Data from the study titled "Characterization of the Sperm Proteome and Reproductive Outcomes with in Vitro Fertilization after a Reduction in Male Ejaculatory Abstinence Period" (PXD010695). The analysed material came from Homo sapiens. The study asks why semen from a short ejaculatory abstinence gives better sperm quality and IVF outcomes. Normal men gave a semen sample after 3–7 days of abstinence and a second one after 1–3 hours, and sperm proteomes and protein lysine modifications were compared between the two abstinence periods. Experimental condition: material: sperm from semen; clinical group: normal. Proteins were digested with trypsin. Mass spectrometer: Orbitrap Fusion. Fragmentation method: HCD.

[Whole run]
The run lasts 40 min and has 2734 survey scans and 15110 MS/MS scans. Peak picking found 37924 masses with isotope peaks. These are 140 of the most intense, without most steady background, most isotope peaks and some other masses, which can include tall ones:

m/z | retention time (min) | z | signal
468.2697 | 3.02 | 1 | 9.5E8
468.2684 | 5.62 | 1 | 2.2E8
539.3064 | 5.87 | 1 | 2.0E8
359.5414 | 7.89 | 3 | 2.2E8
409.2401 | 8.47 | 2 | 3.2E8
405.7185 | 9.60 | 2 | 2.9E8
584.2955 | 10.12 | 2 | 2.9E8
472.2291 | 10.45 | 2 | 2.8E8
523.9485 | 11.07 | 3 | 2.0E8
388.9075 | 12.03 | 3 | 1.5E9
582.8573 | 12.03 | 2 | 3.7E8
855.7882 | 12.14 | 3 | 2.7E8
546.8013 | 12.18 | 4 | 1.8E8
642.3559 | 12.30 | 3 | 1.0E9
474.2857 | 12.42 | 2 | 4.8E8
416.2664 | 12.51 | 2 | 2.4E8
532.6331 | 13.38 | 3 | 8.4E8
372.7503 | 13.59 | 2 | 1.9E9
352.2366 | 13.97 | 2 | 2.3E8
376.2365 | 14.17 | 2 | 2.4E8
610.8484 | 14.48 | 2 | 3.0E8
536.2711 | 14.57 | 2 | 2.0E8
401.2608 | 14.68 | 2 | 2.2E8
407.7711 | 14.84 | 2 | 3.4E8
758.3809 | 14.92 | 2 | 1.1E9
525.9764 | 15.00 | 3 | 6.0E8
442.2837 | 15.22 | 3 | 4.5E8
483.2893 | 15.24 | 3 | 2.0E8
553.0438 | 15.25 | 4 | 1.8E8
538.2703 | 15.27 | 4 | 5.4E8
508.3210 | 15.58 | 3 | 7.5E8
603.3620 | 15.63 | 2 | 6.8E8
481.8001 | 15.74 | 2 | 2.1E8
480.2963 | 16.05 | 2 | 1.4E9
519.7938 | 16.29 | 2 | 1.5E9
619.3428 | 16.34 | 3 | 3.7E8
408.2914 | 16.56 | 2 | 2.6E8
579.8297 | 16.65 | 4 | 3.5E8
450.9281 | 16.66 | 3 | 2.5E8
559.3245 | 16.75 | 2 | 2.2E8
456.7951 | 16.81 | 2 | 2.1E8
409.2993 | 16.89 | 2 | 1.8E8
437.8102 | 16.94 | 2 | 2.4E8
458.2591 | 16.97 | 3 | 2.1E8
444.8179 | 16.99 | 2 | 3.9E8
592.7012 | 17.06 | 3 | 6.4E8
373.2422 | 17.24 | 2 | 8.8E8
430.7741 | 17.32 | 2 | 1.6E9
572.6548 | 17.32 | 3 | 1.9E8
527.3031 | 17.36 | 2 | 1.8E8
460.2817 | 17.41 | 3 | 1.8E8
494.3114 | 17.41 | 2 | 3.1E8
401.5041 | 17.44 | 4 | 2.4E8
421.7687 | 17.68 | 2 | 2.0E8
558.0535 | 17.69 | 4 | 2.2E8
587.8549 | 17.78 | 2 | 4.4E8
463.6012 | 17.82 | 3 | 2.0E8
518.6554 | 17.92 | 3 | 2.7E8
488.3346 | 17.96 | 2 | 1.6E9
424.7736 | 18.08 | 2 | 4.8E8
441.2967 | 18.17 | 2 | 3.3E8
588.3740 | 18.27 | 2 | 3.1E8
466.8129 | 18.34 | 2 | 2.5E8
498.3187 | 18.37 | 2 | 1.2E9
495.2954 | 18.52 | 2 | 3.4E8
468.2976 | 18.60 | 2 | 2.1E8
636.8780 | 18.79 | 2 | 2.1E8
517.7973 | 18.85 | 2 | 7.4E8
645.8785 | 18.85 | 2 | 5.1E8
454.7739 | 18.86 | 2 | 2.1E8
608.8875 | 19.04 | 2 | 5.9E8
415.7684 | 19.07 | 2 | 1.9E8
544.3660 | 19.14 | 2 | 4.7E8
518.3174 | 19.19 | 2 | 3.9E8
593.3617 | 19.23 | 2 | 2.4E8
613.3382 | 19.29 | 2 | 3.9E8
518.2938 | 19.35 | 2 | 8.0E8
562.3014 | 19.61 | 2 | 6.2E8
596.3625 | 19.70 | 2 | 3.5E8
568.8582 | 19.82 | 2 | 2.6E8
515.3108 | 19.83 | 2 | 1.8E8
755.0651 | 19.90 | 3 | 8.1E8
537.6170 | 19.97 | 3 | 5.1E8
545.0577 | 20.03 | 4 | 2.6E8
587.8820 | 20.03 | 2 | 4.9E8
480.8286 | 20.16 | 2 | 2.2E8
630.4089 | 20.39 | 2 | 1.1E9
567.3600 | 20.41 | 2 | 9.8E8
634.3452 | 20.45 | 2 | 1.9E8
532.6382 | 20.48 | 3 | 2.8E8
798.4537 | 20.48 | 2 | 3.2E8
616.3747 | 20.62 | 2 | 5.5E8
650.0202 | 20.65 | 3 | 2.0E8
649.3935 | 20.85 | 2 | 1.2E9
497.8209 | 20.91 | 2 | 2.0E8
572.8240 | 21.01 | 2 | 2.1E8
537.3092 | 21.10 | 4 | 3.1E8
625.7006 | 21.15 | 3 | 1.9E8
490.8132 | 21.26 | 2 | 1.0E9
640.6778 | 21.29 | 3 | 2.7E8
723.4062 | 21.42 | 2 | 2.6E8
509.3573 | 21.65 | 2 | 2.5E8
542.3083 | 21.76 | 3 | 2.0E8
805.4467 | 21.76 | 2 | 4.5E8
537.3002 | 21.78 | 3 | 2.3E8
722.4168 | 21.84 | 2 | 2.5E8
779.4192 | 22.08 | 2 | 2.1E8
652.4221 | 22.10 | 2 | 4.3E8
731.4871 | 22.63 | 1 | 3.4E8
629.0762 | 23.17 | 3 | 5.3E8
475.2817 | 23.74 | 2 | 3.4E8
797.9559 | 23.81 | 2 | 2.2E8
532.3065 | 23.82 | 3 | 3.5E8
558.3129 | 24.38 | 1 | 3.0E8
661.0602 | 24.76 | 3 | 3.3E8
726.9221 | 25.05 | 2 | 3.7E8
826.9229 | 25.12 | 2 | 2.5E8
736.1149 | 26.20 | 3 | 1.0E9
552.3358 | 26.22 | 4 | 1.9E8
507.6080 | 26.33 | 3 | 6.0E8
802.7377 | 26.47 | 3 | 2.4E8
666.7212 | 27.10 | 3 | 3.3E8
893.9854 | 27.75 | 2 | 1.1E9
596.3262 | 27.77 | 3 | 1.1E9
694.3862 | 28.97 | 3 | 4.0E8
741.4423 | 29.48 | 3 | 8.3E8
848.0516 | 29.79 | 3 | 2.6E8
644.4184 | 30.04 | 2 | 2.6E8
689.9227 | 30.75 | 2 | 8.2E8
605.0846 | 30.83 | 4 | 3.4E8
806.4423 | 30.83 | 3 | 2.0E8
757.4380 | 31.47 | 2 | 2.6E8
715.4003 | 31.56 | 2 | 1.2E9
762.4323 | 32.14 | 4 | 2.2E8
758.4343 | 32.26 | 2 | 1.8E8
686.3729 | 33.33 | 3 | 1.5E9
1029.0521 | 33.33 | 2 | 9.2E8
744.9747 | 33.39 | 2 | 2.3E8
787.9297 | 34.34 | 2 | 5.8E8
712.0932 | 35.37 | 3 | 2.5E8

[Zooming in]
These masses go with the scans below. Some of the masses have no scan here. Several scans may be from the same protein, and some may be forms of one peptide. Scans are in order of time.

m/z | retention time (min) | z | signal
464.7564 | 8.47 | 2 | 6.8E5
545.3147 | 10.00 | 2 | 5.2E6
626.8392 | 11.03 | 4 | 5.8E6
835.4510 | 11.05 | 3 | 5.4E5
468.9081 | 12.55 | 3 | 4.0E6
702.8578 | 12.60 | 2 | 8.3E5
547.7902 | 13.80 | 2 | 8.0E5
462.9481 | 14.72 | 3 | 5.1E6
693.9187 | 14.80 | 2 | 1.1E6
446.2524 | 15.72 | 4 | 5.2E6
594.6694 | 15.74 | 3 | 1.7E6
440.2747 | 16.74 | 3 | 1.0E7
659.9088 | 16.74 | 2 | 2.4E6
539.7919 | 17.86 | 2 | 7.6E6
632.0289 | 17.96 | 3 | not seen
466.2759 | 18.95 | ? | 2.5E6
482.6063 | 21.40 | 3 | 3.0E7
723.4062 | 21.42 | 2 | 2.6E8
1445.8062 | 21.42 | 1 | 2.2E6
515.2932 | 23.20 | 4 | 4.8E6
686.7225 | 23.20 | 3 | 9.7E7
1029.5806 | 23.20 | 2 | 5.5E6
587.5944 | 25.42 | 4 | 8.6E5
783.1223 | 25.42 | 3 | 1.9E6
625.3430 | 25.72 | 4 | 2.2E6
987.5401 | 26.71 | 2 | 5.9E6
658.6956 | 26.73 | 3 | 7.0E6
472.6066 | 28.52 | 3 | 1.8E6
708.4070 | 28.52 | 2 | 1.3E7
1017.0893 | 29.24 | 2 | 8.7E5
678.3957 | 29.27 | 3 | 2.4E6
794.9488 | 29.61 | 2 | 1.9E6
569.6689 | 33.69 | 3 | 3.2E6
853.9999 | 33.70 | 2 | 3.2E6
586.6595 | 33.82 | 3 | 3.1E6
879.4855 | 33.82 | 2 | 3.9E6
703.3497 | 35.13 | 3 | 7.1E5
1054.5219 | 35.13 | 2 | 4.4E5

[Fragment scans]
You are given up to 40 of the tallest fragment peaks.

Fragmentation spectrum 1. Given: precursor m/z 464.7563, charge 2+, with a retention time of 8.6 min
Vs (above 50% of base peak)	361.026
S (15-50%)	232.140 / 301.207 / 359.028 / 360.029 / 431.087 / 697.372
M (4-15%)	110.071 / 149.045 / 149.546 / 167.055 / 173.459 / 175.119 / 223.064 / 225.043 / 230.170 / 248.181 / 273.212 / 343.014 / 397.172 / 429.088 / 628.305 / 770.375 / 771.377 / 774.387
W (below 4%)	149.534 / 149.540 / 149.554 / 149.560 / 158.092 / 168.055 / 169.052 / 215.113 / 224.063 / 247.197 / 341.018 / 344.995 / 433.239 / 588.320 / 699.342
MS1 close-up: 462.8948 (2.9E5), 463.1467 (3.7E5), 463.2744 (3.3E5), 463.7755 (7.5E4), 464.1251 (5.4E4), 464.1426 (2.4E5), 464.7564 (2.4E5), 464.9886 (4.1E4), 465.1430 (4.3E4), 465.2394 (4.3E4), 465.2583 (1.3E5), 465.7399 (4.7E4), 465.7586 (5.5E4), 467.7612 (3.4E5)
Peak assignments:
175.119 y1
232.140 y2
628.305 y6
301.207 b1
697.372 b5
158.092 y1-NH3
215.113 y2-NH3
273.212 a1
397.172 int(PPSD)
230.170 whole tag
Likeliest peptide: (tmt)-APPSDGR
Probability: 0.90
Source protein: Protein KHNYN (KHNYN, O15037)

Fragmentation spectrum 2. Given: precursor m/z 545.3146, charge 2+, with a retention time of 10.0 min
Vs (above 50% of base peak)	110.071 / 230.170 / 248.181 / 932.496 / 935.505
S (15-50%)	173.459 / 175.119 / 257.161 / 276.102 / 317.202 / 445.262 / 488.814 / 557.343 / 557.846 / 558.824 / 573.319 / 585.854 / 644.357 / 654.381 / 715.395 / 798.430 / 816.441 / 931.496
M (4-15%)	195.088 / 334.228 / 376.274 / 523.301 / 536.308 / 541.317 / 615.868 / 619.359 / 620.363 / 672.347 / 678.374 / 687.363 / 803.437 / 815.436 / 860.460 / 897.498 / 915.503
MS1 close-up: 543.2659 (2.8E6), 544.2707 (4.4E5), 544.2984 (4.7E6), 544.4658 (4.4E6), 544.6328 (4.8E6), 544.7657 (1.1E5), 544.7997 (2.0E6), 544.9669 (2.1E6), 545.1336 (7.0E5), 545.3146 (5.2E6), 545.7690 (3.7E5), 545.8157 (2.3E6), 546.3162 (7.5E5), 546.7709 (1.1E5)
Peak assignments:
175.119 y1
803.437 y9
573.319 b5
644.357 b6
715.395 b7
816.441 b8
915.503 b9
257.161 y2-NH3
798.430 b8-H2O
897.498 b9-H2O
536.308 parent-H2O++
230.170 whole tag
Likeliest peptide: (tmt)-GSGAAAATVR
Probability: 0.99
Source protein: Conserved oligomeric Golgi complex subunit 5 (COG5, Q9UP83)

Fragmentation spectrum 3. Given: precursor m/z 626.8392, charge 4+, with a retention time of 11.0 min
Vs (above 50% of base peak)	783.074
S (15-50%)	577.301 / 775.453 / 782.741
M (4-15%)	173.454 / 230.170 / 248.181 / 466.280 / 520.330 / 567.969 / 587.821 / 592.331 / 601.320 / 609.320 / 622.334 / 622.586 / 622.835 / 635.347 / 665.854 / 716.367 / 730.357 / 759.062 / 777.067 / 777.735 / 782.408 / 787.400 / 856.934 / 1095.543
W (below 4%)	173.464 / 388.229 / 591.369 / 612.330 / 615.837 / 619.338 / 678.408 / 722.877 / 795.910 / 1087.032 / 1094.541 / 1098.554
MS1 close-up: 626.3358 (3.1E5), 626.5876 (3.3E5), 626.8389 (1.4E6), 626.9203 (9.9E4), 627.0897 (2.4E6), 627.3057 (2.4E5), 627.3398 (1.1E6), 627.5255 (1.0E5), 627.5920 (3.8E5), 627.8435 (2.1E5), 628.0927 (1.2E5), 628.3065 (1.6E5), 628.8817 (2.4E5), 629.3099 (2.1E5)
Peak assignments:
520.330 y3
591.369 y4
678.408 y5
775.453 y6
388.229 y6++
466.280 y7++
587.821 y9++
592.331 y12+++
635.347 y13+++
716.367 y16+++
601.320 b5
730.357 b6
665.854 b9++
722.877 b10++
787.400 b11++
577.301 b12+++
856.934 b12-NH3++
622.334 parent-H2O++++
622.586 parent-NH3++++
230.170 whole tag
622.835 parent-NH3++++ isotope
Likeliest peptide: (tmt)-GAGGEENK(tmt)ENERPSAGSK(tmt)
Probability: 0.99
Source protein: Signal recognition particle subunit SRP68 (SRP68, Q9UHB9)

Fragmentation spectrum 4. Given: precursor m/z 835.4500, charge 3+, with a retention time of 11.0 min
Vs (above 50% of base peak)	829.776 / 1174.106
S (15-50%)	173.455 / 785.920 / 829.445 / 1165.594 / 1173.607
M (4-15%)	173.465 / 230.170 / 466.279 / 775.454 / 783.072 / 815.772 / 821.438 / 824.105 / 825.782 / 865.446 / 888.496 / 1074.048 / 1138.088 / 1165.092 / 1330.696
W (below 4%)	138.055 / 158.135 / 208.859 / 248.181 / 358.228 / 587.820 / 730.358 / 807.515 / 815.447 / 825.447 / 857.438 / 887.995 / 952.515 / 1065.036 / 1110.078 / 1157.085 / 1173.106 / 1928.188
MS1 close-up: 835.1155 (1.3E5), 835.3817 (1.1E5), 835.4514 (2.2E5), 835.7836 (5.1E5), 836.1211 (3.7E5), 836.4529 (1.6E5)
The same neutral mass as scan 3, in a different charge state and at about the same time. Recurring here: that scan's b6, y6, y7++ and y9++.
Peak assignments:
775.454 y6
466.279 y7++
587.820 y9++
887.995 y12++
952.515 y13++
1074.048 y16++
358.228 b2
730.358 b6
1330.696 b9
865.446 b12++
1065.036 b17++
829.445 parent-H2O+++
829.776 parent-NH3+++
230.170 whole tag
888.496 y12++ isotope
Likeliest peptide: (tmt)-GAGGEENK(tmt)ENERPSAGSK(tmt)
Probability: 0.90
Source protein: Signal recognition particle subunit SRP68 (SRP68, Q9UHB9)

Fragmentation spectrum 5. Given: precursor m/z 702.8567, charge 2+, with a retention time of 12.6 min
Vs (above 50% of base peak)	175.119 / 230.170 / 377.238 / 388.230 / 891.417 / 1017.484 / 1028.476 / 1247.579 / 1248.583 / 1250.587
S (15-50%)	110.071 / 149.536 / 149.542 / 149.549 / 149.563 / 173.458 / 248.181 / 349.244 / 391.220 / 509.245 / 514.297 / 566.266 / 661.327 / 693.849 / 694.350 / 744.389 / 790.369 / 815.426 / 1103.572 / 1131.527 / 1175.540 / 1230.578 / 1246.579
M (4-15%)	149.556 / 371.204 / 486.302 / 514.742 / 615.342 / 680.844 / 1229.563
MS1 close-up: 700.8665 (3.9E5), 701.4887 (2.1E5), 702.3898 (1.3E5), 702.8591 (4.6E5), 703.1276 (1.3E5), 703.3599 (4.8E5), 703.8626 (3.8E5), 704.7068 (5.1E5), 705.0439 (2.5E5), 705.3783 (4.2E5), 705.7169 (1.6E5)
Peak assignments:
175.119 y1
388.230 y3
661.327 y6
790.369 y7
891.417 y8
1028.476 y9
514.742 y9++
377.238 b1
514.297 b2
615.342 b3
744.389 b4
815.426 b5
1017.484 b7
509.245 b7++
1131.527 b8
566.266 b8++
371.204 y3-NH3
349.244 a1
486.302 a2
693.849 parent-H2O++
694.350 parent-NH3++
110.071 imm H
230.170 whole tag
Likeliest peptide: (tmt)-FHTEASDNVR
Probability: 0.99
Source protein: Dynein axonemal heavy chain 10 (DNAH10, Q8IVF4)

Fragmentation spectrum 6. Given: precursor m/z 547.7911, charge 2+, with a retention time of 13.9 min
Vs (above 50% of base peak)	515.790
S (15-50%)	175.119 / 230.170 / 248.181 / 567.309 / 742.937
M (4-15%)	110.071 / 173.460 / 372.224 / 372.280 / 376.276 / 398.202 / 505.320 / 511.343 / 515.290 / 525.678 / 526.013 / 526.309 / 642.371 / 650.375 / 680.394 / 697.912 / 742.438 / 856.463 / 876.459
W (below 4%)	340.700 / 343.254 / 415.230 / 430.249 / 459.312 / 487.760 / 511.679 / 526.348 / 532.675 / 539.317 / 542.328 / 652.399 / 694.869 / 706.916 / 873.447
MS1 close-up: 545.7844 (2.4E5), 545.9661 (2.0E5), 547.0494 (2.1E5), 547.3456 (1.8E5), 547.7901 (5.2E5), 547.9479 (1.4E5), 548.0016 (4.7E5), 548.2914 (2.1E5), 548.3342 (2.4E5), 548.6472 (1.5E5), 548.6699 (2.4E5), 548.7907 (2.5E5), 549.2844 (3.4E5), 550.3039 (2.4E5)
Peak assignments:
175.119 y1
642.371 b4-CH4SO
856.463 b6-CH4SO
515.790 parent-CH4SO++
230.170 whole tag
Likeliest peptide: (tmt)-M(ox)ISEVDR
Probability: 0.55
Also possible: none of these 0.45
Source protein: Centrin-1 (CETN1, Q12798), if the peptide is right

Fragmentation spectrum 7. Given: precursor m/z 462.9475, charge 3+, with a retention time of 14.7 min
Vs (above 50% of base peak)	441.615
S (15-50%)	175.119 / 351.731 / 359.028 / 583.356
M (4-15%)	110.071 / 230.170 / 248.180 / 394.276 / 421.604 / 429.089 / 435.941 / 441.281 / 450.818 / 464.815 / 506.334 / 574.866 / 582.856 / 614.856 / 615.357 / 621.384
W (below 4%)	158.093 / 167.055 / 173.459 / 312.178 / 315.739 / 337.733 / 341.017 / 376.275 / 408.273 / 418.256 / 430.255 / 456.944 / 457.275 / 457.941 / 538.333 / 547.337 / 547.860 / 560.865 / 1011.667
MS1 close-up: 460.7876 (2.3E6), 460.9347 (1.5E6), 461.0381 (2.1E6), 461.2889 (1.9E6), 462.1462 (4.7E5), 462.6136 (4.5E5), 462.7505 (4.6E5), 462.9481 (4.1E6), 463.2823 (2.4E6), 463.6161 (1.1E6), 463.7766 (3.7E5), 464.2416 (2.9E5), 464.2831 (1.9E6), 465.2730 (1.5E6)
Peak assignments:
175.119 y1
312.178 y2
351.731 b2++
408.273 b3++
464.815 b4++
538.333 b5++
158.093 y1-NH3
621.384 y5-CH4SO
441.615 parent-CH4SO+++
456.944 parent-H2O+++
457.275 parent-NH3+++
110.071 imm H
230.170 whole tag
Likeliest peptide: (tmt)-K(tmt)DILM(ox)HR
Probability: 0.99
Source protein: Cytosolic non-specific dipeptidase (CNDP2, Q96KP4)

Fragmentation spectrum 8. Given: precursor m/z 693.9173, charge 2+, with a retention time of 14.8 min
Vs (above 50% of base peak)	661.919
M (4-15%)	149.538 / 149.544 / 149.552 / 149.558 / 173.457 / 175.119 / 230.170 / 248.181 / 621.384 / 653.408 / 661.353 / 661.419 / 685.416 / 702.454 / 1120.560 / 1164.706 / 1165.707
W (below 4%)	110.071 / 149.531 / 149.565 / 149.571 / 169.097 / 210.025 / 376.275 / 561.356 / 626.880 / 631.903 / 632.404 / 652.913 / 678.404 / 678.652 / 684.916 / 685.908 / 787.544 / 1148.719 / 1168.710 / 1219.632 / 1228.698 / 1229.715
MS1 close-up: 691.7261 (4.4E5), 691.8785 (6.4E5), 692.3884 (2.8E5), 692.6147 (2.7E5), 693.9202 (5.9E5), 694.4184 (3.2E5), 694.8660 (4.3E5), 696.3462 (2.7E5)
Peak assignments:
175.119 y1
702.454 b2
621.384 y5-CH4SO
1148.719 b6-CH4SO
787.544 a3
661.919 parent-CH4SO++
684.916 parent-H2O++
685.416 parent-NH3++
110.071 imm H
230.170 whole tag
Likeliest peptide: (tmt)-K(tmt)DILM(ox)HR
Probability: 0.90
Source protein: Cytosolic non-specific dipeptidase (CNDP2, Q96KP4)

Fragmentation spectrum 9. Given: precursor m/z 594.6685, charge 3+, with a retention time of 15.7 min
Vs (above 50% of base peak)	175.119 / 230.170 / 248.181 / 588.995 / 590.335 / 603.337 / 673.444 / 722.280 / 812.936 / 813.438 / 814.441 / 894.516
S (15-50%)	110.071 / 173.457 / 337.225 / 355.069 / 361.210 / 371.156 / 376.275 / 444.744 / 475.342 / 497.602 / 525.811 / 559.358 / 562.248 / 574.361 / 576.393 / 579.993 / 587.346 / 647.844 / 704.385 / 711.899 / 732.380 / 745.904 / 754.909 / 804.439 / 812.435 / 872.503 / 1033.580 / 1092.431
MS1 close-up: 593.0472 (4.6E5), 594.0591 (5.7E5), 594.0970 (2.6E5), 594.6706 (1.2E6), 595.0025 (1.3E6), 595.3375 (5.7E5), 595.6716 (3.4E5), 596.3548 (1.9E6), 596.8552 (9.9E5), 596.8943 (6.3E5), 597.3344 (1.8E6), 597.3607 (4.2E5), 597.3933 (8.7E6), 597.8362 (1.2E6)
Peak assignments:
175.119 y1
559.358 y5
894.516 y8
525.811 y9++
590.335 y10++
361.210 b1
603.337 b3
732.380 b4
444.744 b5++
647.844 b9++
704.385 b10++
754.909 b11++
804.439 b12++
745.904 b11-H2O++
588.995 parent-NH3+++
110.071 imm H
230.170 whole tag
Likeliest peptide: (tmt)-MIEERPTHAITVR
Probability: 0.99
Source protein: Kinesin-like protein KIF9 (KIF9, Q9HAQ2)

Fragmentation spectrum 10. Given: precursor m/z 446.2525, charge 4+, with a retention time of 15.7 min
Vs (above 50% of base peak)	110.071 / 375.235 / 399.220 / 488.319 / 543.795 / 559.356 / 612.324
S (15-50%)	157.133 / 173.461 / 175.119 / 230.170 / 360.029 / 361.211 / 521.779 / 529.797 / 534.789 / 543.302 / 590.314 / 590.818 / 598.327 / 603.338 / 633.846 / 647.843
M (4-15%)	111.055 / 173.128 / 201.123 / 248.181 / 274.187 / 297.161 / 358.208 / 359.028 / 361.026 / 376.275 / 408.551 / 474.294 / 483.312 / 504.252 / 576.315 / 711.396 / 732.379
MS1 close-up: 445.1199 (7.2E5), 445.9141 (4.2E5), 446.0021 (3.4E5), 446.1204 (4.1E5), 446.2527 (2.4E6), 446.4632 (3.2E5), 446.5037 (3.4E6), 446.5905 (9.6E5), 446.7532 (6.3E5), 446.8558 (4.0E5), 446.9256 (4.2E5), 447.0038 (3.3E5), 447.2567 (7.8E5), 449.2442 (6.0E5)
Same neutral mass as scan 9, in a different charge state and at about the same time. Recurring here: that scan's b1, b3, b4, b9++, y1 and y5.
Peak assignments:
175.119 y1
274.187 y2
375.235 y3
488.319 y4
559.356 y5
711.396 y12++
361.211 b1
474.294 b2
603.338 b3
732.379 b4
543.795 b7++
612.324 b8++
408.551 b8+++
647.843 b9++
358.208 y3-NH3
534.789 b7-H2O++
173.128 int(TV-CO)
201.123 int(TV)
110.071 imm H
230.170 whole tag
Likeliest peptide: (tmt)-MIEERPTHAITVR
Probability: 0.99
Source protein: Kinesin-like protein KIF9 (KIF9, Q9HAQ2)

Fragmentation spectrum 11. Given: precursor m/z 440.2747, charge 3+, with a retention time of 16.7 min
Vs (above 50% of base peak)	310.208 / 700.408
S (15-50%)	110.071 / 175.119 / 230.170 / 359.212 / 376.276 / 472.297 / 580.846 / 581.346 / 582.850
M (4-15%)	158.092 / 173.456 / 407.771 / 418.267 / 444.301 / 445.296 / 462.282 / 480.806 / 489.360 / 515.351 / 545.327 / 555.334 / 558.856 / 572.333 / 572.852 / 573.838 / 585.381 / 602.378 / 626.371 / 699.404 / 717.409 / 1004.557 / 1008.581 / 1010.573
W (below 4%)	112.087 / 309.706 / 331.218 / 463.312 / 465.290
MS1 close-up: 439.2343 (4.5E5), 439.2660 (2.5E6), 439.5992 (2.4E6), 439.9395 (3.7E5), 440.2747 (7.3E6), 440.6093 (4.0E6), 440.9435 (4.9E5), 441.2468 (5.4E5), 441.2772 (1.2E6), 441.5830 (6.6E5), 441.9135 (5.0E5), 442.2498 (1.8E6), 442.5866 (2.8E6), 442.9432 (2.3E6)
Peak assignments:
175.119 y1
310.208 y3++
480.806 y6++
359.212 b1
472.297 b2
585.381 b3
700.408 b4
572.852 b6++
158.092 y1-NH3
515.351 y2-NH3
602.378 y3-NH3
717.409 y4-NH3
331.218 a1
444.301 a2
445.296 int(SK(tmt))
112.087 imm R-NH3
230.170 whole tag
Likeliest peptide: (tmt)-EILDSK(tmt)R
Probability: 0.95
Source protein: 5'(3')-deoxyribonucleotidase, cytosolic type (NT5C, Q8TCD5)

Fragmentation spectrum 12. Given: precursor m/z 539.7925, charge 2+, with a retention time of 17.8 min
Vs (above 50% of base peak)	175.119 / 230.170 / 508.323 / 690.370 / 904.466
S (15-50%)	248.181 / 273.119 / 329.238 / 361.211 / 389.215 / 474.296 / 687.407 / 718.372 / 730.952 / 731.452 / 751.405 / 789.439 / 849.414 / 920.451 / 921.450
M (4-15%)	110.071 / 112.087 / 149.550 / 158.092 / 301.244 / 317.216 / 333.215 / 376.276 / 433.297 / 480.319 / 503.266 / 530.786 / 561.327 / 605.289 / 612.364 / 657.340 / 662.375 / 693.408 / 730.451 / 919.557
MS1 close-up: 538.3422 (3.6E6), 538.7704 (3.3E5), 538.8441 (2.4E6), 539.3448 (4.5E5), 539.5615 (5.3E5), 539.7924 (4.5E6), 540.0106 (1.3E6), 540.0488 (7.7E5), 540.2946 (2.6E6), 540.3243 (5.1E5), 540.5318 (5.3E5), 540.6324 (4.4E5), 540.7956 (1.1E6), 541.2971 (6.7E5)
Peak assignments:
175.119 y1
389.215 y3
605.289 y5
718.372 y6
361.211 b1
474.296 b2
561.327 b3
690.370 b4
789.439 b5
904.466 b6
158.092 y1-NH3
273.119 y2-NH3
333.215 a1
662.375 a4
530.786 parent-H2O++
112.087 imm R-NH3
230.170 whole tag
Likeliest peptide: (tmt)-MISEVDR
Probability: 0.99
Source protein: Centrin-1 (CETN1, Q12798)

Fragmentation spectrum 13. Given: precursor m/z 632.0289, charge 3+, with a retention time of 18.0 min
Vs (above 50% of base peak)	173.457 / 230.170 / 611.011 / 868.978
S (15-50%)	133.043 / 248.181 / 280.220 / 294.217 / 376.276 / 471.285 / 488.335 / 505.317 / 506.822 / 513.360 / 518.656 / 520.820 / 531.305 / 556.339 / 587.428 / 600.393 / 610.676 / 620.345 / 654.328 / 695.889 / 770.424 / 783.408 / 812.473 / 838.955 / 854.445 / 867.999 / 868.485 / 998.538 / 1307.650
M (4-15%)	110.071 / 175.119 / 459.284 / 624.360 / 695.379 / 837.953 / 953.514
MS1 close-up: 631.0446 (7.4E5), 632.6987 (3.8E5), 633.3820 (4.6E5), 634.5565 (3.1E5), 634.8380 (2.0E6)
Peak assignments:
376.276 y1
505.317 y2
620.345 y3
783.408 y4
854.445 y5
953.514 y6
1307.650 y9
654.328 y9++
587.428 b1
294.217 b1++
471.285 b4++
520.820 b5++
556.339 b6++
695.379 b8++
133.043 imm C(cam)
230.170 whole tag
Likeliest peptide: (tmt)-K(tmt)PPC(cam)VAYDEK(tmt)
Probability: 0.99
Source protein: Dynein axonemal heavy chain 10 (DNAH10, Q8IVF4)

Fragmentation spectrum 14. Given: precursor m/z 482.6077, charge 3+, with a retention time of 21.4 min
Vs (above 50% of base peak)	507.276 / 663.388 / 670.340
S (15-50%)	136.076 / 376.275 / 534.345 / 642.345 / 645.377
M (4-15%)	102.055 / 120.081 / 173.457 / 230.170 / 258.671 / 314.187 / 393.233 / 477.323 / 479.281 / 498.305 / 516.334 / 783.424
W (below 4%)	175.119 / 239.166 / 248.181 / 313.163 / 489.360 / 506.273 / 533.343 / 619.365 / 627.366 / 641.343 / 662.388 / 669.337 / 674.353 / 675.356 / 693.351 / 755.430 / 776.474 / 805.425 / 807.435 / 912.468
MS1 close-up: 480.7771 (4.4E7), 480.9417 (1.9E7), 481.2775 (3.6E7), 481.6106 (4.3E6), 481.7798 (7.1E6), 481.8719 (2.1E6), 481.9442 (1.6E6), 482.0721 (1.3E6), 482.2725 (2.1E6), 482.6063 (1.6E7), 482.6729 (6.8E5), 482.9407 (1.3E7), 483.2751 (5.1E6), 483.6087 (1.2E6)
Peak assignments:
376.275 y1
477.323 y2
239.166 y2++
534.345 y3
663.388 y4
776.474 y5
393.233 b1
507.276 b2
670.340 b3
783.424 b4
912.468 b5
516.334 y3-H2O
258.671 y3-H2O++
645.377 y4-H2O
479.281 a2
642.345 a3
755.430 a4
102.055 imm E
136.076 imm Y
230.170 whole tag
Likeliest peptide: (tmt)-YNYIEGTK(tmt)
Probability: 0.99
Source protein: Cytosolic non-specific dipeptidase (CNDP2, Q96KP4)

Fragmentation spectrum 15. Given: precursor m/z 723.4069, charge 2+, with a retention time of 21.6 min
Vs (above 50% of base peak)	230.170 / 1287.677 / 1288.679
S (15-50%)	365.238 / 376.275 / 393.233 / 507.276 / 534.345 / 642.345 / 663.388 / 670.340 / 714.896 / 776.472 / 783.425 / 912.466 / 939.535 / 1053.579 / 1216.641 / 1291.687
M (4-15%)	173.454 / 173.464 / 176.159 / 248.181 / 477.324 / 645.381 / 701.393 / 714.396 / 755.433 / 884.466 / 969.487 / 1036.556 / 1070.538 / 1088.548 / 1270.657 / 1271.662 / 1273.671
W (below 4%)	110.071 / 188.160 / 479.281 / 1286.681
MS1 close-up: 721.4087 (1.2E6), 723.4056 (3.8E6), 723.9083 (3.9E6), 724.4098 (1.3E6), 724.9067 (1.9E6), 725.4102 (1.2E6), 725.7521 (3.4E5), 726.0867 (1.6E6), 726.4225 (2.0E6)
The same neutral mass as scan 14, at another charge and at about the same time. The peaks in common include scan 14's b3, b4, b5, y1, y2, y3, y4 and y5.
Peak assignments:
376.275 y1
477.324 y2
534.345 y3
663.388 y4
776.472 y5
939.535 y6
1053.579 y7
393.233 b1
507.276 b2
670.340 b3
783.425 b4
912.466 b5
969.487 b6
1070.538 b7
645.381 y4-H2O
1036.556 y7-NH3
365.238 a1
479.281 a2
642.345 a3
755.433 a4
884.466 a5
714.396 parent-H2O++
714.896 parent-NH3++
230.170 whole tag
Likeliest peptide: (tmt)-YNYIEGTK(tmt)
Probability: 0.99
Source protein: Cytosolic non-specific dipeptidase (CNDP2, Q96KP4)

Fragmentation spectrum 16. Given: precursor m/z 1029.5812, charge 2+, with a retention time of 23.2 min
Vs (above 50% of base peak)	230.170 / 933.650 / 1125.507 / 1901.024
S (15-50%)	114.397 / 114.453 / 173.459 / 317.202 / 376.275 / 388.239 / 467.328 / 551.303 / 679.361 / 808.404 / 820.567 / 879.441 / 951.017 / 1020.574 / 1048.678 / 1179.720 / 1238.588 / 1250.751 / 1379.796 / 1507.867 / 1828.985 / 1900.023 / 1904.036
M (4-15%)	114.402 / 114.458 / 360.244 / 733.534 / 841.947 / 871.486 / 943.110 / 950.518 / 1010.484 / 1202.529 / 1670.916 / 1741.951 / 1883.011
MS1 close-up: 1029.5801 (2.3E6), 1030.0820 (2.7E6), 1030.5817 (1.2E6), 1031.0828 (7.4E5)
Peak assignments:
376.275 y1
733.534 y2
820.567 y3
933.650 y4
1048.678 y5
1179.720 y6
1250.751 y7
1379.796 y8
1507.867 y9
1670.916 y10
1741.951 y11
871.486 y11++
317.202 b1
388.239 b2
551.303 b3
679.361 b4
808.404 b5
879.441 b6
1010.484 b7
1125.507 b8
1238.588 b9
841.947 b11++
360.244 a2
1020.574 parent-H2O++
230.170 whole tag
Likeliest peptide: (tmt)-SAYQEAMDISK(tmt)K(tmt)
Probability: 0.99
Source protein: 14-3-3 protein sigma (SFN, P31947)

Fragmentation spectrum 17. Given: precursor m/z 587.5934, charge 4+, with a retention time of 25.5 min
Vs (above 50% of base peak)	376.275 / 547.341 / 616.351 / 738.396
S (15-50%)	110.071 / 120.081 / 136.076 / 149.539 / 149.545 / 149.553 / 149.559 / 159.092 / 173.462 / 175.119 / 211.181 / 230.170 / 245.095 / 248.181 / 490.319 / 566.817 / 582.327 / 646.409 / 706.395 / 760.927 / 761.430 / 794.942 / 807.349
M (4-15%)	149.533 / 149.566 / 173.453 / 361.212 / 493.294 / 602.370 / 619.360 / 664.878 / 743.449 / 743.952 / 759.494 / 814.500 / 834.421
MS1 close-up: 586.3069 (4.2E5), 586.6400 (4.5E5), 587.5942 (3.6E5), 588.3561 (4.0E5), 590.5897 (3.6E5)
Peak assignments:
376.275 y1
490.319 y2
547.341 y3
646.409 y4
759.494 y5
566.817 b6++
616.351 b7++
664.878 b8++
738.396 b9++
794.942 b10++
245.095 int(PM(ox))
230.170 whole tag
Likeliest peptide: (tmt)-VK(tmt)DTDDVPM(ox)ILVGNK(tmt)
Probability: 0.99
Source protein: Ras-related protein Rap-1b (RAP1B, P61224) (or a close relative)

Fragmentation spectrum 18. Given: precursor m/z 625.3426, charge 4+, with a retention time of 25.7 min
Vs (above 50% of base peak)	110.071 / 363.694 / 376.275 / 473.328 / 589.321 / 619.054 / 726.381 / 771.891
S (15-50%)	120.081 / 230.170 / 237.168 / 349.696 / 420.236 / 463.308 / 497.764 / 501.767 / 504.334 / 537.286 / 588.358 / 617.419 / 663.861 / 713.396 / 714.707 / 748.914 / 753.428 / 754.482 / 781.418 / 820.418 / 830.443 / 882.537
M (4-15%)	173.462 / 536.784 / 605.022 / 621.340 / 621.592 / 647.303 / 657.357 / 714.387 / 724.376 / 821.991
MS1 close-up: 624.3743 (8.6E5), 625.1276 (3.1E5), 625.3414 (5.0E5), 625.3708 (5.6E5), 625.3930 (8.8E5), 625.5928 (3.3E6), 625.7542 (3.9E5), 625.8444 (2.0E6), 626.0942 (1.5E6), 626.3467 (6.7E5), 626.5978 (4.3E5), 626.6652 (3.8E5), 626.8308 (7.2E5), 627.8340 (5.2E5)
Peak assignments:
376.275 y1
504.334 y2
617.419 y3
754.482 y4
882.537 y5
663.861 y9++
713.396 y10++
748.914 y11++
830.443 y12++
589.321 b3
726.381 b4
363.694 b4++
420.236 b5++
501.767 b6++
537.286 b7++
110.071 imm H
230.170 whole tag
Likeliest peptide: (tmt)-LMDHIYAVC(cam)GQVQHLQK(tmt)
Probability: 0.99
Source protein: Conserved oligomeric Golgi complex subunit 5 (COG5, Q9UP83)

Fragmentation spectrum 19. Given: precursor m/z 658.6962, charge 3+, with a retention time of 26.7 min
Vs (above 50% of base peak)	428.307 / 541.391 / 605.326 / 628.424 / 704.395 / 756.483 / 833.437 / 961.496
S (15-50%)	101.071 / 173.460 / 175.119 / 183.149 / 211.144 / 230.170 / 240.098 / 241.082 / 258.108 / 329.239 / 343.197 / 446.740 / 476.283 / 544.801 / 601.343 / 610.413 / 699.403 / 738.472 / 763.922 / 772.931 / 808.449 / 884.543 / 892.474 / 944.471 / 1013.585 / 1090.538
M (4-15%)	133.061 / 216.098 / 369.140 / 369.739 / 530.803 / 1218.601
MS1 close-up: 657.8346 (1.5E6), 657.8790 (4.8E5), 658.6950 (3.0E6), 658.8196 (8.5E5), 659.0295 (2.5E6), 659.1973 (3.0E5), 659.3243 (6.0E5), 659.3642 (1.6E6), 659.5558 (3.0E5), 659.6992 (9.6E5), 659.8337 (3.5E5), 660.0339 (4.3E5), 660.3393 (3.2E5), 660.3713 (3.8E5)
Peak assignments:
175.119 y1
476.283 y4
605.326 y5
704.395 y6
833.437 y7
961.496 y8
1090.538 y9
1218.601 y10
329.239 b1
428.307 b2
541.391 b3
628.424 b4
756.483 b5
884.543 b6
1013.585 b7
944.471 y8-NH3
610.413 b4-H2O
738.472 b5-H2O
216.098 int(SQ)
240.098 int(QE-H2O)
258.108 int(QE)
101.071 imm Q
230.170 whole tag
Likeliest peptide: (tmt)-VVLSQQEQEVESTLR
Probability: 0.99
Source protein: Kinesin-like protein KIF9 (KIF9, Q9HAQ2)

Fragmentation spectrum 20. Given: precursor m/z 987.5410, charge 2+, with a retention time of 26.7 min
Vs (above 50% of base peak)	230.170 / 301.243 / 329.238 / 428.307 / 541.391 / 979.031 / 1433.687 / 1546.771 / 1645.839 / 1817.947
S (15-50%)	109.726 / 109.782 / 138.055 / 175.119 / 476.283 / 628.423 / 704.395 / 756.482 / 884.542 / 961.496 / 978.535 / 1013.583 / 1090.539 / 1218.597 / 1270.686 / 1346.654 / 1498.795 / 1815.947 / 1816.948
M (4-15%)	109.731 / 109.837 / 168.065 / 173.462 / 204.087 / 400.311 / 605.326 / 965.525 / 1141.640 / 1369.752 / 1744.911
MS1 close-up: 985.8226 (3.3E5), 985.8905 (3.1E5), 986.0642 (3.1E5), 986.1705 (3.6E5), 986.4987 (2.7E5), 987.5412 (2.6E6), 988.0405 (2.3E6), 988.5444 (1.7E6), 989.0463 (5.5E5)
The same neutral mass as scan 19, at another charge and at about the same time. Recurring here: that scan's b7, y1, y4, y5, y6, y8, y9 and y10.
Peak assignments:
175.119 y1
476.283 y4
605.326 y5
704.395 y6
961.496 y8
1090.539 y9
1218.597 y10
1346.654 y11
1433.687 y12
1546.771 y13
1645.839 y14
329.238 b1
428.307 b2
541.391 b3
628.423 b4
756.482 b5
884.542 b6
1013.583 b7
1141.640 b8
1270.686 b9
1369.752 b10
1498.795 b11
301.243 a1
400.311 a2
978.535 parent-H2O++
979.031 parent-NH3++
230.170 whole tag
Likeliest peptide: (tmt)-VVLSQQEQEVESTLR
Probability: 0.99
Source protein: Kinesin-like protein KIF9 (KIF9, Q9HAQ2)

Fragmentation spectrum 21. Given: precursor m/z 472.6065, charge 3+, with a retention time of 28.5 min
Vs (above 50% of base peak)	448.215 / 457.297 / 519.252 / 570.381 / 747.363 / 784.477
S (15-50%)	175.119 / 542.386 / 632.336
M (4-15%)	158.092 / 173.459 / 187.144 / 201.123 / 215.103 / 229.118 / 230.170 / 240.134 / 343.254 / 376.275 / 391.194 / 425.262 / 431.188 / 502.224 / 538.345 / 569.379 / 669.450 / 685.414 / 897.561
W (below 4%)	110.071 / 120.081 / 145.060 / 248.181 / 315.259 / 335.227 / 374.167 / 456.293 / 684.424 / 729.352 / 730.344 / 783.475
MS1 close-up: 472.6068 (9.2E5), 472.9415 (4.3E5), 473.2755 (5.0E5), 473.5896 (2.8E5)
Peak assignments:
175.119 y1
391.194 y3
448.215 y4
519.252 y5
632.336 y6
747.363 y7
343.254 b1
457.297 b2
570.381 b3
669.450 b4
784.477 b5
897.561 b6
158.092 y1-NH3
374.167 y3-NH3
431.188 y4-NH3
502.224 y5-NH3
729.352 y7-H2O
315.259 a1
542.386 a3
145.060 int(GS)
201.123 int(DL-CO)
215.103 int(VD)
229.118 int(DL)
230.170 whole tag
Likeliest peptide: (tmt)-INLVDLAGSER
Probability: 0.90
Also possible: (tmt)-LNLVDLAGSER 0.05
Source protein: Kinesin-like protein KIF9 (KIF9, Q9HAQ2) (or a close relative)

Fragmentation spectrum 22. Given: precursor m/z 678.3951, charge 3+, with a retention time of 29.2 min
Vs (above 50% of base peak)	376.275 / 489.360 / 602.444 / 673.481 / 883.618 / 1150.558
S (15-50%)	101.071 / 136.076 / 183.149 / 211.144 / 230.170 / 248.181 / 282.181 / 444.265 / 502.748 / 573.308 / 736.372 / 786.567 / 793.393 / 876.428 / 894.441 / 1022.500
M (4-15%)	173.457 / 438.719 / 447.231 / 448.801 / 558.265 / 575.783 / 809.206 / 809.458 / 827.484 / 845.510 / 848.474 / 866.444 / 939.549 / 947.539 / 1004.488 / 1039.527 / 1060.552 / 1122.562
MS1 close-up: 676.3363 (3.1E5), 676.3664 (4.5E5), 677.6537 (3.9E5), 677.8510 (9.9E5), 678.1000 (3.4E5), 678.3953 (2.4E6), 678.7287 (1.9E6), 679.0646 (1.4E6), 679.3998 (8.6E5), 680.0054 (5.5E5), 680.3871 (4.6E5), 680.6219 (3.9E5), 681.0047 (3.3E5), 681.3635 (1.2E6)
Peak assignments:
376.275 y1
489.360 y2
602.444 y3
673.481 y4
786.567 y5
883.618 y6
444.265 b2
573.308 b3
736.372 b4
793.393 b5
894.441 b6
1022.500 b7
1150.558 b8
876.428 b6-H2O
1004.488 b7-H2O
866.444 a6
1122.562 a8
183.149 int(PI-CO)
211.144 int(PI)
282.181 int(PIA)
101.071 imm Q
136.076 imm Y
230.170 whole tag
Likeliest peptide: (tmt)-VDEYGTQQPIALLK(tmt)
Probability: 0.99
Source protein: Dynein axonemal heavy chain 10 (DNAH10, Q8IVF4)

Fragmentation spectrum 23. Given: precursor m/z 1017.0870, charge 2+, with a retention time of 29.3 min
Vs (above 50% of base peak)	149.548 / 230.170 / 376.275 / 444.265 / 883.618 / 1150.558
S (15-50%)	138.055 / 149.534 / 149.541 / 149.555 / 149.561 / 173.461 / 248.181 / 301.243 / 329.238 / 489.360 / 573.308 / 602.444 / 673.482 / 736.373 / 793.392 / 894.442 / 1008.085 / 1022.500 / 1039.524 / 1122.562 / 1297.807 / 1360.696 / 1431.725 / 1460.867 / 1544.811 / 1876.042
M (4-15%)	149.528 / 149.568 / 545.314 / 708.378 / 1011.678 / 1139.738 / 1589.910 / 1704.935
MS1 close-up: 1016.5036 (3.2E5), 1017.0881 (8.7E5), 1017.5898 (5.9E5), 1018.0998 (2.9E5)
Same neutral mass as scan 22, at another charge and at about the same time. The peaks in common include scan 22's b6, b7, b8, y1, y2, y3, y4 and y6.
Peak assignments:
376.275 y1
489.360 y2
602.444 y3
673.482 y4
883.618 y6
1011.678 y7
1139.738 y8
1297.807 y10
1460.867 y11
1589.910 y12
1704.935 y13
329.238 b1
444.265 b2
573.308 b3
736.373 b4
793.392 b5
894.442 b6
1022.500 b7
1150.558 b8
1360.696 b10
1431.725 b11
1544.811 b12
301.243 a1
545.314 a3
708.378 a4
1122.562 a8
1008.085 parent-H2O++
230.170 whole tag
Likeliest peptide: (tmt)-VDEYGTQQPIALLK(tmt)
Probability: 0.99
Source protein: Dynein axonemal heavy chain 10 (DNAH10, Q8IVF4)

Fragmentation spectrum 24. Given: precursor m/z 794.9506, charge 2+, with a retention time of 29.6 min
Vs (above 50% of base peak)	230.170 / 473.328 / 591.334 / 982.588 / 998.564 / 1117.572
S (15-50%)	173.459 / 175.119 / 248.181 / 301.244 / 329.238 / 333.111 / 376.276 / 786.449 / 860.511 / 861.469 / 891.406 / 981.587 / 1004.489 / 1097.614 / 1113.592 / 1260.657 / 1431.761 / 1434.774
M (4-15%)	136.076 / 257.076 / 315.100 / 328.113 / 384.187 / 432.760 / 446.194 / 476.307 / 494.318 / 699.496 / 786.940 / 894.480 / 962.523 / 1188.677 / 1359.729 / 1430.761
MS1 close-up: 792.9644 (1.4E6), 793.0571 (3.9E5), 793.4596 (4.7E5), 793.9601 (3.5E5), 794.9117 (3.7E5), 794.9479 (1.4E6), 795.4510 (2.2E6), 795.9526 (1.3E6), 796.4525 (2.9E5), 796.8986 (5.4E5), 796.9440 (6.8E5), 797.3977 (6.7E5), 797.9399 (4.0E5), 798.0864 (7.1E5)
Peak assignments:
175.119 y1
998.564 y9
1113.592 y10
1260.657 y11
329.238 b1
476.307 b2
591.334 b3
860.511 b6
1188.677 b9
384.187 y3-NH3
301.244 a1
230.170 whole tag
Likeliest peptide: (tmt)-VFN(deam)GLVLTNPER
Probability: 0.99
Source protein: Dynein axonemal heavy chain 10 (DNAH10, Q8IVF4)

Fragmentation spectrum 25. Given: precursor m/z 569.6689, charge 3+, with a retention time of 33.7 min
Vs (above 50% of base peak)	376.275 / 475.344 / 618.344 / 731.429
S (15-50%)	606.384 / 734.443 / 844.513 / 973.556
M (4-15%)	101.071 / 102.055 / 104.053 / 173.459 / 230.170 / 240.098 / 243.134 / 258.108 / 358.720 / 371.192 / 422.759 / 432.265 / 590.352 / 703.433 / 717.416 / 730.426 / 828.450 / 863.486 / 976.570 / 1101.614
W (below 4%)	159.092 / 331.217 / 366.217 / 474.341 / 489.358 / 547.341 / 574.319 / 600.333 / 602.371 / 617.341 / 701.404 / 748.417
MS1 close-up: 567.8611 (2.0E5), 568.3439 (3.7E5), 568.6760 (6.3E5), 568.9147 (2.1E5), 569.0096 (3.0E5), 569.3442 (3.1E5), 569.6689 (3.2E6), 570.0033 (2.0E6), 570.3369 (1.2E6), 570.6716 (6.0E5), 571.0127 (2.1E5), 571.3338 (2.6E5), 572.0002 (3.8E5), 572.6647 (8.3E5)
Peak assignments:
376.275 y1
475.344 y2
606.384 y3
734.443 y4
863.486 y5
976.570 y6
331.217 b1
432.265 b2
618.344 b3
731.429 b4
844.513 b5
973.556 b6
1101.614 b7
717.416 y4-NH3
600.333 b3-H2O
590.352 a3
703.433 a4
240.098 int(EQ-H2O)
243.134 int(LE)
258.108 int(EQ)
371.192 int(LEQ)
101.071 imm Q
102.055 imm E
104.053 imm M
159.092 imm W
230.170 whole tag
Likeliest peptide: (tmt)-TTWILEQMVK(tmt)
Probability: 0.99
Source protein: Dynein axonemal heavy chain 10 (DNAH10, Q8IVF4)

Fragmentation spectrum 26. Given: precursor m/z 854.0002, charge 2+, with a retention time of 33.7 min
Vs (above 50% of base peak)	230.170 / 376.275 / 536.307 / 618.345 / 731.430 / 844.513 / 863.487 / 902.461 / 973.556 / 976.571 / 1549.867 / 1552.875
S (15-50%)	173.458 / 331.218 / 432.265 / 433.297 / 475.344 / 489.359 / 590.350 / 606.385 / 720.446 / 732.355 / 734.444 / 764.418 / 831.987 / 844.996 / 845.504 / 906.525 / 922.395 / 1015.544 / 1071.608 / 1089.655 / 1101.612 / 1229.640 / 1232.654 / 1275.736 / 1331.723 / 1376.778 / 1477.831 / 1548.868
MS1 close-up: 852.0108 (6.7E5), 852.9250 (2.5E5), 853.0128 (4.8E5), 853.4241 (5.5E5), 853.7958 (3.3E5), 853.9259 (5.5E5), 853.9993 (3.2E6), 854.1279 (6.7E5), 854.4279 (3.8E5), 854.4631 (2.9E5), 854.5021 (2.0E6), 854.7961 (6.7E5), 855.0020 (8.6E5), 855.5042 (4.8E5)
Same neutral mass as scan 25, at another charge and at about the same time. The peaks in common include scan 25's b6, b7, y1, y2, y3, y4, y5 and y6.
Peak assignments:
376.275 y1
475.344 y2
606.385 y3
734.444 y4
863.487 y5
976.571 y6
1089.655 y7
1275.736 y8
1376.778 y9
331.218 b1
432.265 b2
618.345 b3
731.430 b4
844.513 b5
973.556 b6
1101.612 b7
1232.654 b8
1331.723 b9
590.350 a3
844.996 parent-H2O++
230.170 whole tag
845.504 parent-H2O++ isotope
Likeliest peptide: (tmt)-TTWILEQMVK(tmt)
Probability: 0.99
Source protein: Dynein axonemal heavy chain 10 (DNAH10, Q8IVF4)
Probable co-eluting peptide: (tmt)-NLC(cam)DLGIVDPYPPLC(cam)DIK(tmt), charge 3, m/z 854.12; its peaks: y2 489.359, b4 732.355, y4 764.418, b6 902.461, b7 1015.544, y7 1071.608, b9 1229.640

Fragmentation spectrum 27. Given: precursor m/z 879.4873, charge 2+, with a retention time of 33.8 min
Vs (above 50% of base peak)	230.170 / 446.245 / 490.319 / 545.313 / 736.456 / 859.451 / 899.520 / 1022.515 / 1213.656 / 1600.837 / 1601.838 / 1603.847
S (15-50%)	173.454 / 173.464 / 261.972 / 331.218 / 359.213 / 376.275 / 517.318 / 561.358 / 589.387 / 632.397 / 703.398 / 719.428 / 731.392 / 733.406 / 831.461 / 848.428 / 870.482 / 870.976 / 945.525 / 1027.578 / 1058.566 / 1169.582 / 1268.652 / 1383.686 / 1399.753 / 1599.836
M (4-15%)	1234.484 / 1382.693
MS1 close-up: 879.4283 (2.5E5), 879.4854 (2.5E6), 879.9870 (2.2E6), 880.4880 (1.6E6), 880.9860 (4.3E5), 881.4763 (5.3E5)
Peak assignments:
376.275 y1
490.319 y2
589.387 y3
736.456 y4
899.520 y5
1027.578 y6
1213.656 y7
1399.753 y9
359.213 b1
446.245 b2
545.313 b3
731.392 b4
859.451 b5
1022.515 b6
1169.582 b7
1268.652 b8
1382.693 b9
719.428 y4-NH3
331.218 a1
517.318 a3
703.398 a4
831.461 a5
870.482 parent-H2O++
870.976 parent-NH3++
230.170 whole tag
1383.686 b9 isotope
Likeliest peptide: (tmt)-ESVWQYFVNK(tmt)
Probability: 0.99
Source protein: Dynein axonemal heavy chain 10 (DNAH10, Q8IVF4)

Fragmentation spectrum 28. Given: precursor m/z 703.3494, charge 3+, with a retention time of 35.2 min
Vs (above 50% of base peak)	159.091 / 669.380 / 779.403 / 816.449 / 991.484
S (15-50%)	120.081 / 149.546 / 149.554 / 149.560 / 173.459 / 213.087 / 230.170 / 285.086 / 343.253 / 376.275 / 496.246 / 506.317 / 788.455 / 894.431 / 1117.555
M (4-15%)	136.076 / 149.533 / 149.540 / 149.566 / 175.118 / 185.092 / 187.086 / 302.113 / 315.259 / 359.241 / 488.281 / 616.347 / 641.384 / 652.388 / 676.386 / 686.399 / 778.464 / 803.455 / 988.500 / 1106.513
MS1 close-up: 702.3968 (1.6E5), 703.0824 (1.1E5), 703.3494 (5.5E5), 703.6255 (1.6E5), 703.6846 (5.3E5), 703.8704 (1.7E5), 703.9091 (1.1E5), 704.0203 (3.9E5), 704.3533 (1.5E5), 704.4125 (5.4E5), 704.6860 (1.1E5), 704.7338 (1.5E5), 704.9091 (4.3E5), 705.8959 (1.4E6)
Peak assignments:
175.118 y1
359.241 y3
488.281 y4
616.347 y5
779.403 y6
894.431 y7
991.484 y8
496.246 y8++
1106.513 y9
343.253 b1
506.317 b2
669.380 b3
816.449 b4
1117.555 b6
315.259 a1
641.384 a3
788.455 a4
185.092 int(DP-CO)
213.087 int(DP)
302.113 int(WD)
120.081 imm F
136.076 imm Y
159.091 imm W
230.170 whole tag
Likeliest peptide: (tmt)-LYYFWDPDYQEALR
Probability: 0.99
Source protein: DNA dC->dU-editing enzyme APOBEC-3G (APOBEC3G, Q9HC16)

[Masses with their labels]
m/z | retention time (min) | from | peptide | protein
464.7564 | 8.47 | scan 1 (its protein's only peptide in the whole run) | (tmt)-APPSDGR | KHNYN (rests on one peptide)
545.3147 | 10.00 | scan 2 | (tmt)-GSGAAAATVR | COG5
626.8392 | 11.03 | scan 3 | (tmt)-GAGGEENK(tmt)ENERPSAGSK(tmt) | SRP68
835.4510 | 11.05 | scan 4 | (tmt)-GAGGEENK(tmt)ENERPSAGSK(tmt) | SRP68
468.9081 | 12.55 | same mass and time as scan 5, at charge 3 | (tmt)-FHTEASDNVR | DNAH10
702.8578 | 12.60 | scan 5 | (tmt)-FHTEASDNVR | DNAH10
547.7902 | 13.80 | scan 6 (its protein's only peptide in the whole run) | (tmt)-M(ox)ISEVDR (uncertain) | CETN1, if the peptide is right (rests on one peptide)
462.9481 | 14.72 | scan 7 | (tmt)-K(tmt)DILM(ox)HR | CNDP2
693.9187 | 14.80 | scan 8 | (tmt)-K(tmt)DILM(ox)HR | CNDP2
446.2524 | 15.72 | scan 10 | (tmt)-MIEERPTHAITVR | KIF9
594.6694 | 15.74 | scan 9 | (tmt)-MIEERPTHAITVR | KIF9
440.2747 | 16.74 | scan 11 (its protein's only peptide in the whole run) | (tmt)-EILDSK(tmt)R | NT5C (rests on one peptide)
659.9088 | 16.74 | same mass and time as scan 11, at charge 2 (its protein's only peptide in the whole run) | (tmt)-EILDSK(tmt)R | NT5C (rests on one peptide)
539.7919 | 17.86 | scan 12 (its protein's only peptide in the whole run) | (tmt)-MISEVDR | CETN1 (rests on one peptide)
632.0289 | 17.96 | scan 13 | (tmt)-K(tmt)PPC(cam)VAYDEK(tmt) | DNAH10
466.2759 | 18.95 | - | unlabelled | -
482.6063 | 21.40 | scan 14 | (tmt)-YNYIEGTK(tmt) | CNDP2
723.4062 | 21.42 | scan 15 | (tmt)-YNYIEGTK(tmt) | CNDP2
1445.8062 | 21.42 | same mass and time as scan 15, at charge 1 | (tmt)-YNYIEGTK(tmt) | CNDP2
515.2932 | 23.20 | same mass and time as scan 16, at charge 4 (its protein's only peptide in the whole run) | (tmt)-SAYQEAMDISK(tmt)K(tmt) | SFN (rests on one peptide)
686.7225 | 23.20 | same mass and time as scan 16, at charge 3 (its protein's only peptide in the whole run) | (tmt)-SAYQEAMDISK(tmt)K(tmt) | SFN (rests on one peptide)
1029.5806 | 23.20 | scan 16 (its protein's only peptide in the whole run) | (tmt)-SAYQEAMDISK(tmt)K(tmt) | SFN (rests on one peptide)
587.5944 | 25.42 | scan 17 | (tmt)-VK(tmt)DTDDVPM(ox)ILVGNK(tmt) | RAP1B (or a close relative)
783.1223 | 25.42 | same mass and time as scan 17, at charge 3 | (tmt)-VK(tmt)DTDDVPM(ox)ILVGNK(tmt) | RAP1B (or a close relative)
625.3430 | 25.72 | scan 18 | (tmt)-LMDHIYAVC(cam)GQVQHLQK(tmt) | COG5
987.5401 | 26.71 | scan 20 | (tmt)-VVLSQQEQEVESTLR | KIF9
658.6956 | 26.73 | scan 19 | (tmt)-VVLSQQEQEVESTLR | KIF9
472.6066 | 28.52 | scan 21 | (tmt)-INLVDLAGSER | KIF9 (or a close relative)
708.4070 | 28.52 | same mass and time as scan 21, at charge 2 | (tmt)-INLVDLAGSER | KIF9 (or a close relative)
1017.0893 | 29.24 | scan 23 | (tmt)-VDEYGTQQPIALLK(tmt) | DNAH10
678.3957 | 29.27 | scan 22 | (tmt)-VDEYGTQQPIALLK(tmt) | DNAH10
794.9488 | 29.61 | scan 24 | (tmt)-VFN(deam)GLVLTNPER | DNAH10
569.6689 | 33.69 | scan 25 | (tmt)-TTWILEQMVK(tmt) | DNAH10
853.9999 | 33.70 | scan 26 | (tmt)-TTWILEQMVK(tmt) | DNAH10
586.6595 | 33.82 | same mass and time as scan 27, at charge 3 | (tmt)-ESVWQYFVNK(tmt) | DNAH10
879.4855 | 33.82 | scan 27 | (tmt)-ESVWQYFVNK(tmt) | DNAH10
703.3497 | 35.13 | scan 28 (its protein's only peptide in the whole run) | (tmt)-LYYFWDPDYQEALR | APOBEC3G (rests on one peptide)
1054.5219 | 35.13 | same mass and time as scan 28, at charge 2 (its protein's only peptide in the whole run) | (tmt)-LYYFWDPDYQEALR | APOBEC3G (rests on one peptide)

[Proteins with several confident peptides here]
- Scans 2 and 18: 2 peptides of Conserved oligomeric Golgi complex subunit 5 (COG5, Q9UP83). These scans cover residues 48-57 and 337-353 of its 860 residues.
- Scans 5, 13, 22, 23, 24, 25, 26 and 27: 6 peptides of Dynein axonemal heavy chain 10 (DNAH10, Q8IVF4). These scans cover residues 330-339, 1015-1024, 2437-2446, 2529-2542, 2662-2673 and 2913-2922 of its 4471 residues.
- Scans 7, 8, 14 and 15: 2 peptides of Cytosolic non-specific dipeptidase (CNDP2, Q96KP4). These scans cover residues 302-308 and 454-461 of its 475 residues.
- Scans 9, 10, 19, 20 and 21: 3 peptides of Kinesin-like protein KIF9 (KIF9, Q9HAQ2). These scans cover residues 126-138, 241-251 and 427-441 of its 790 residues. 1 of the peptides could also come from a close relative.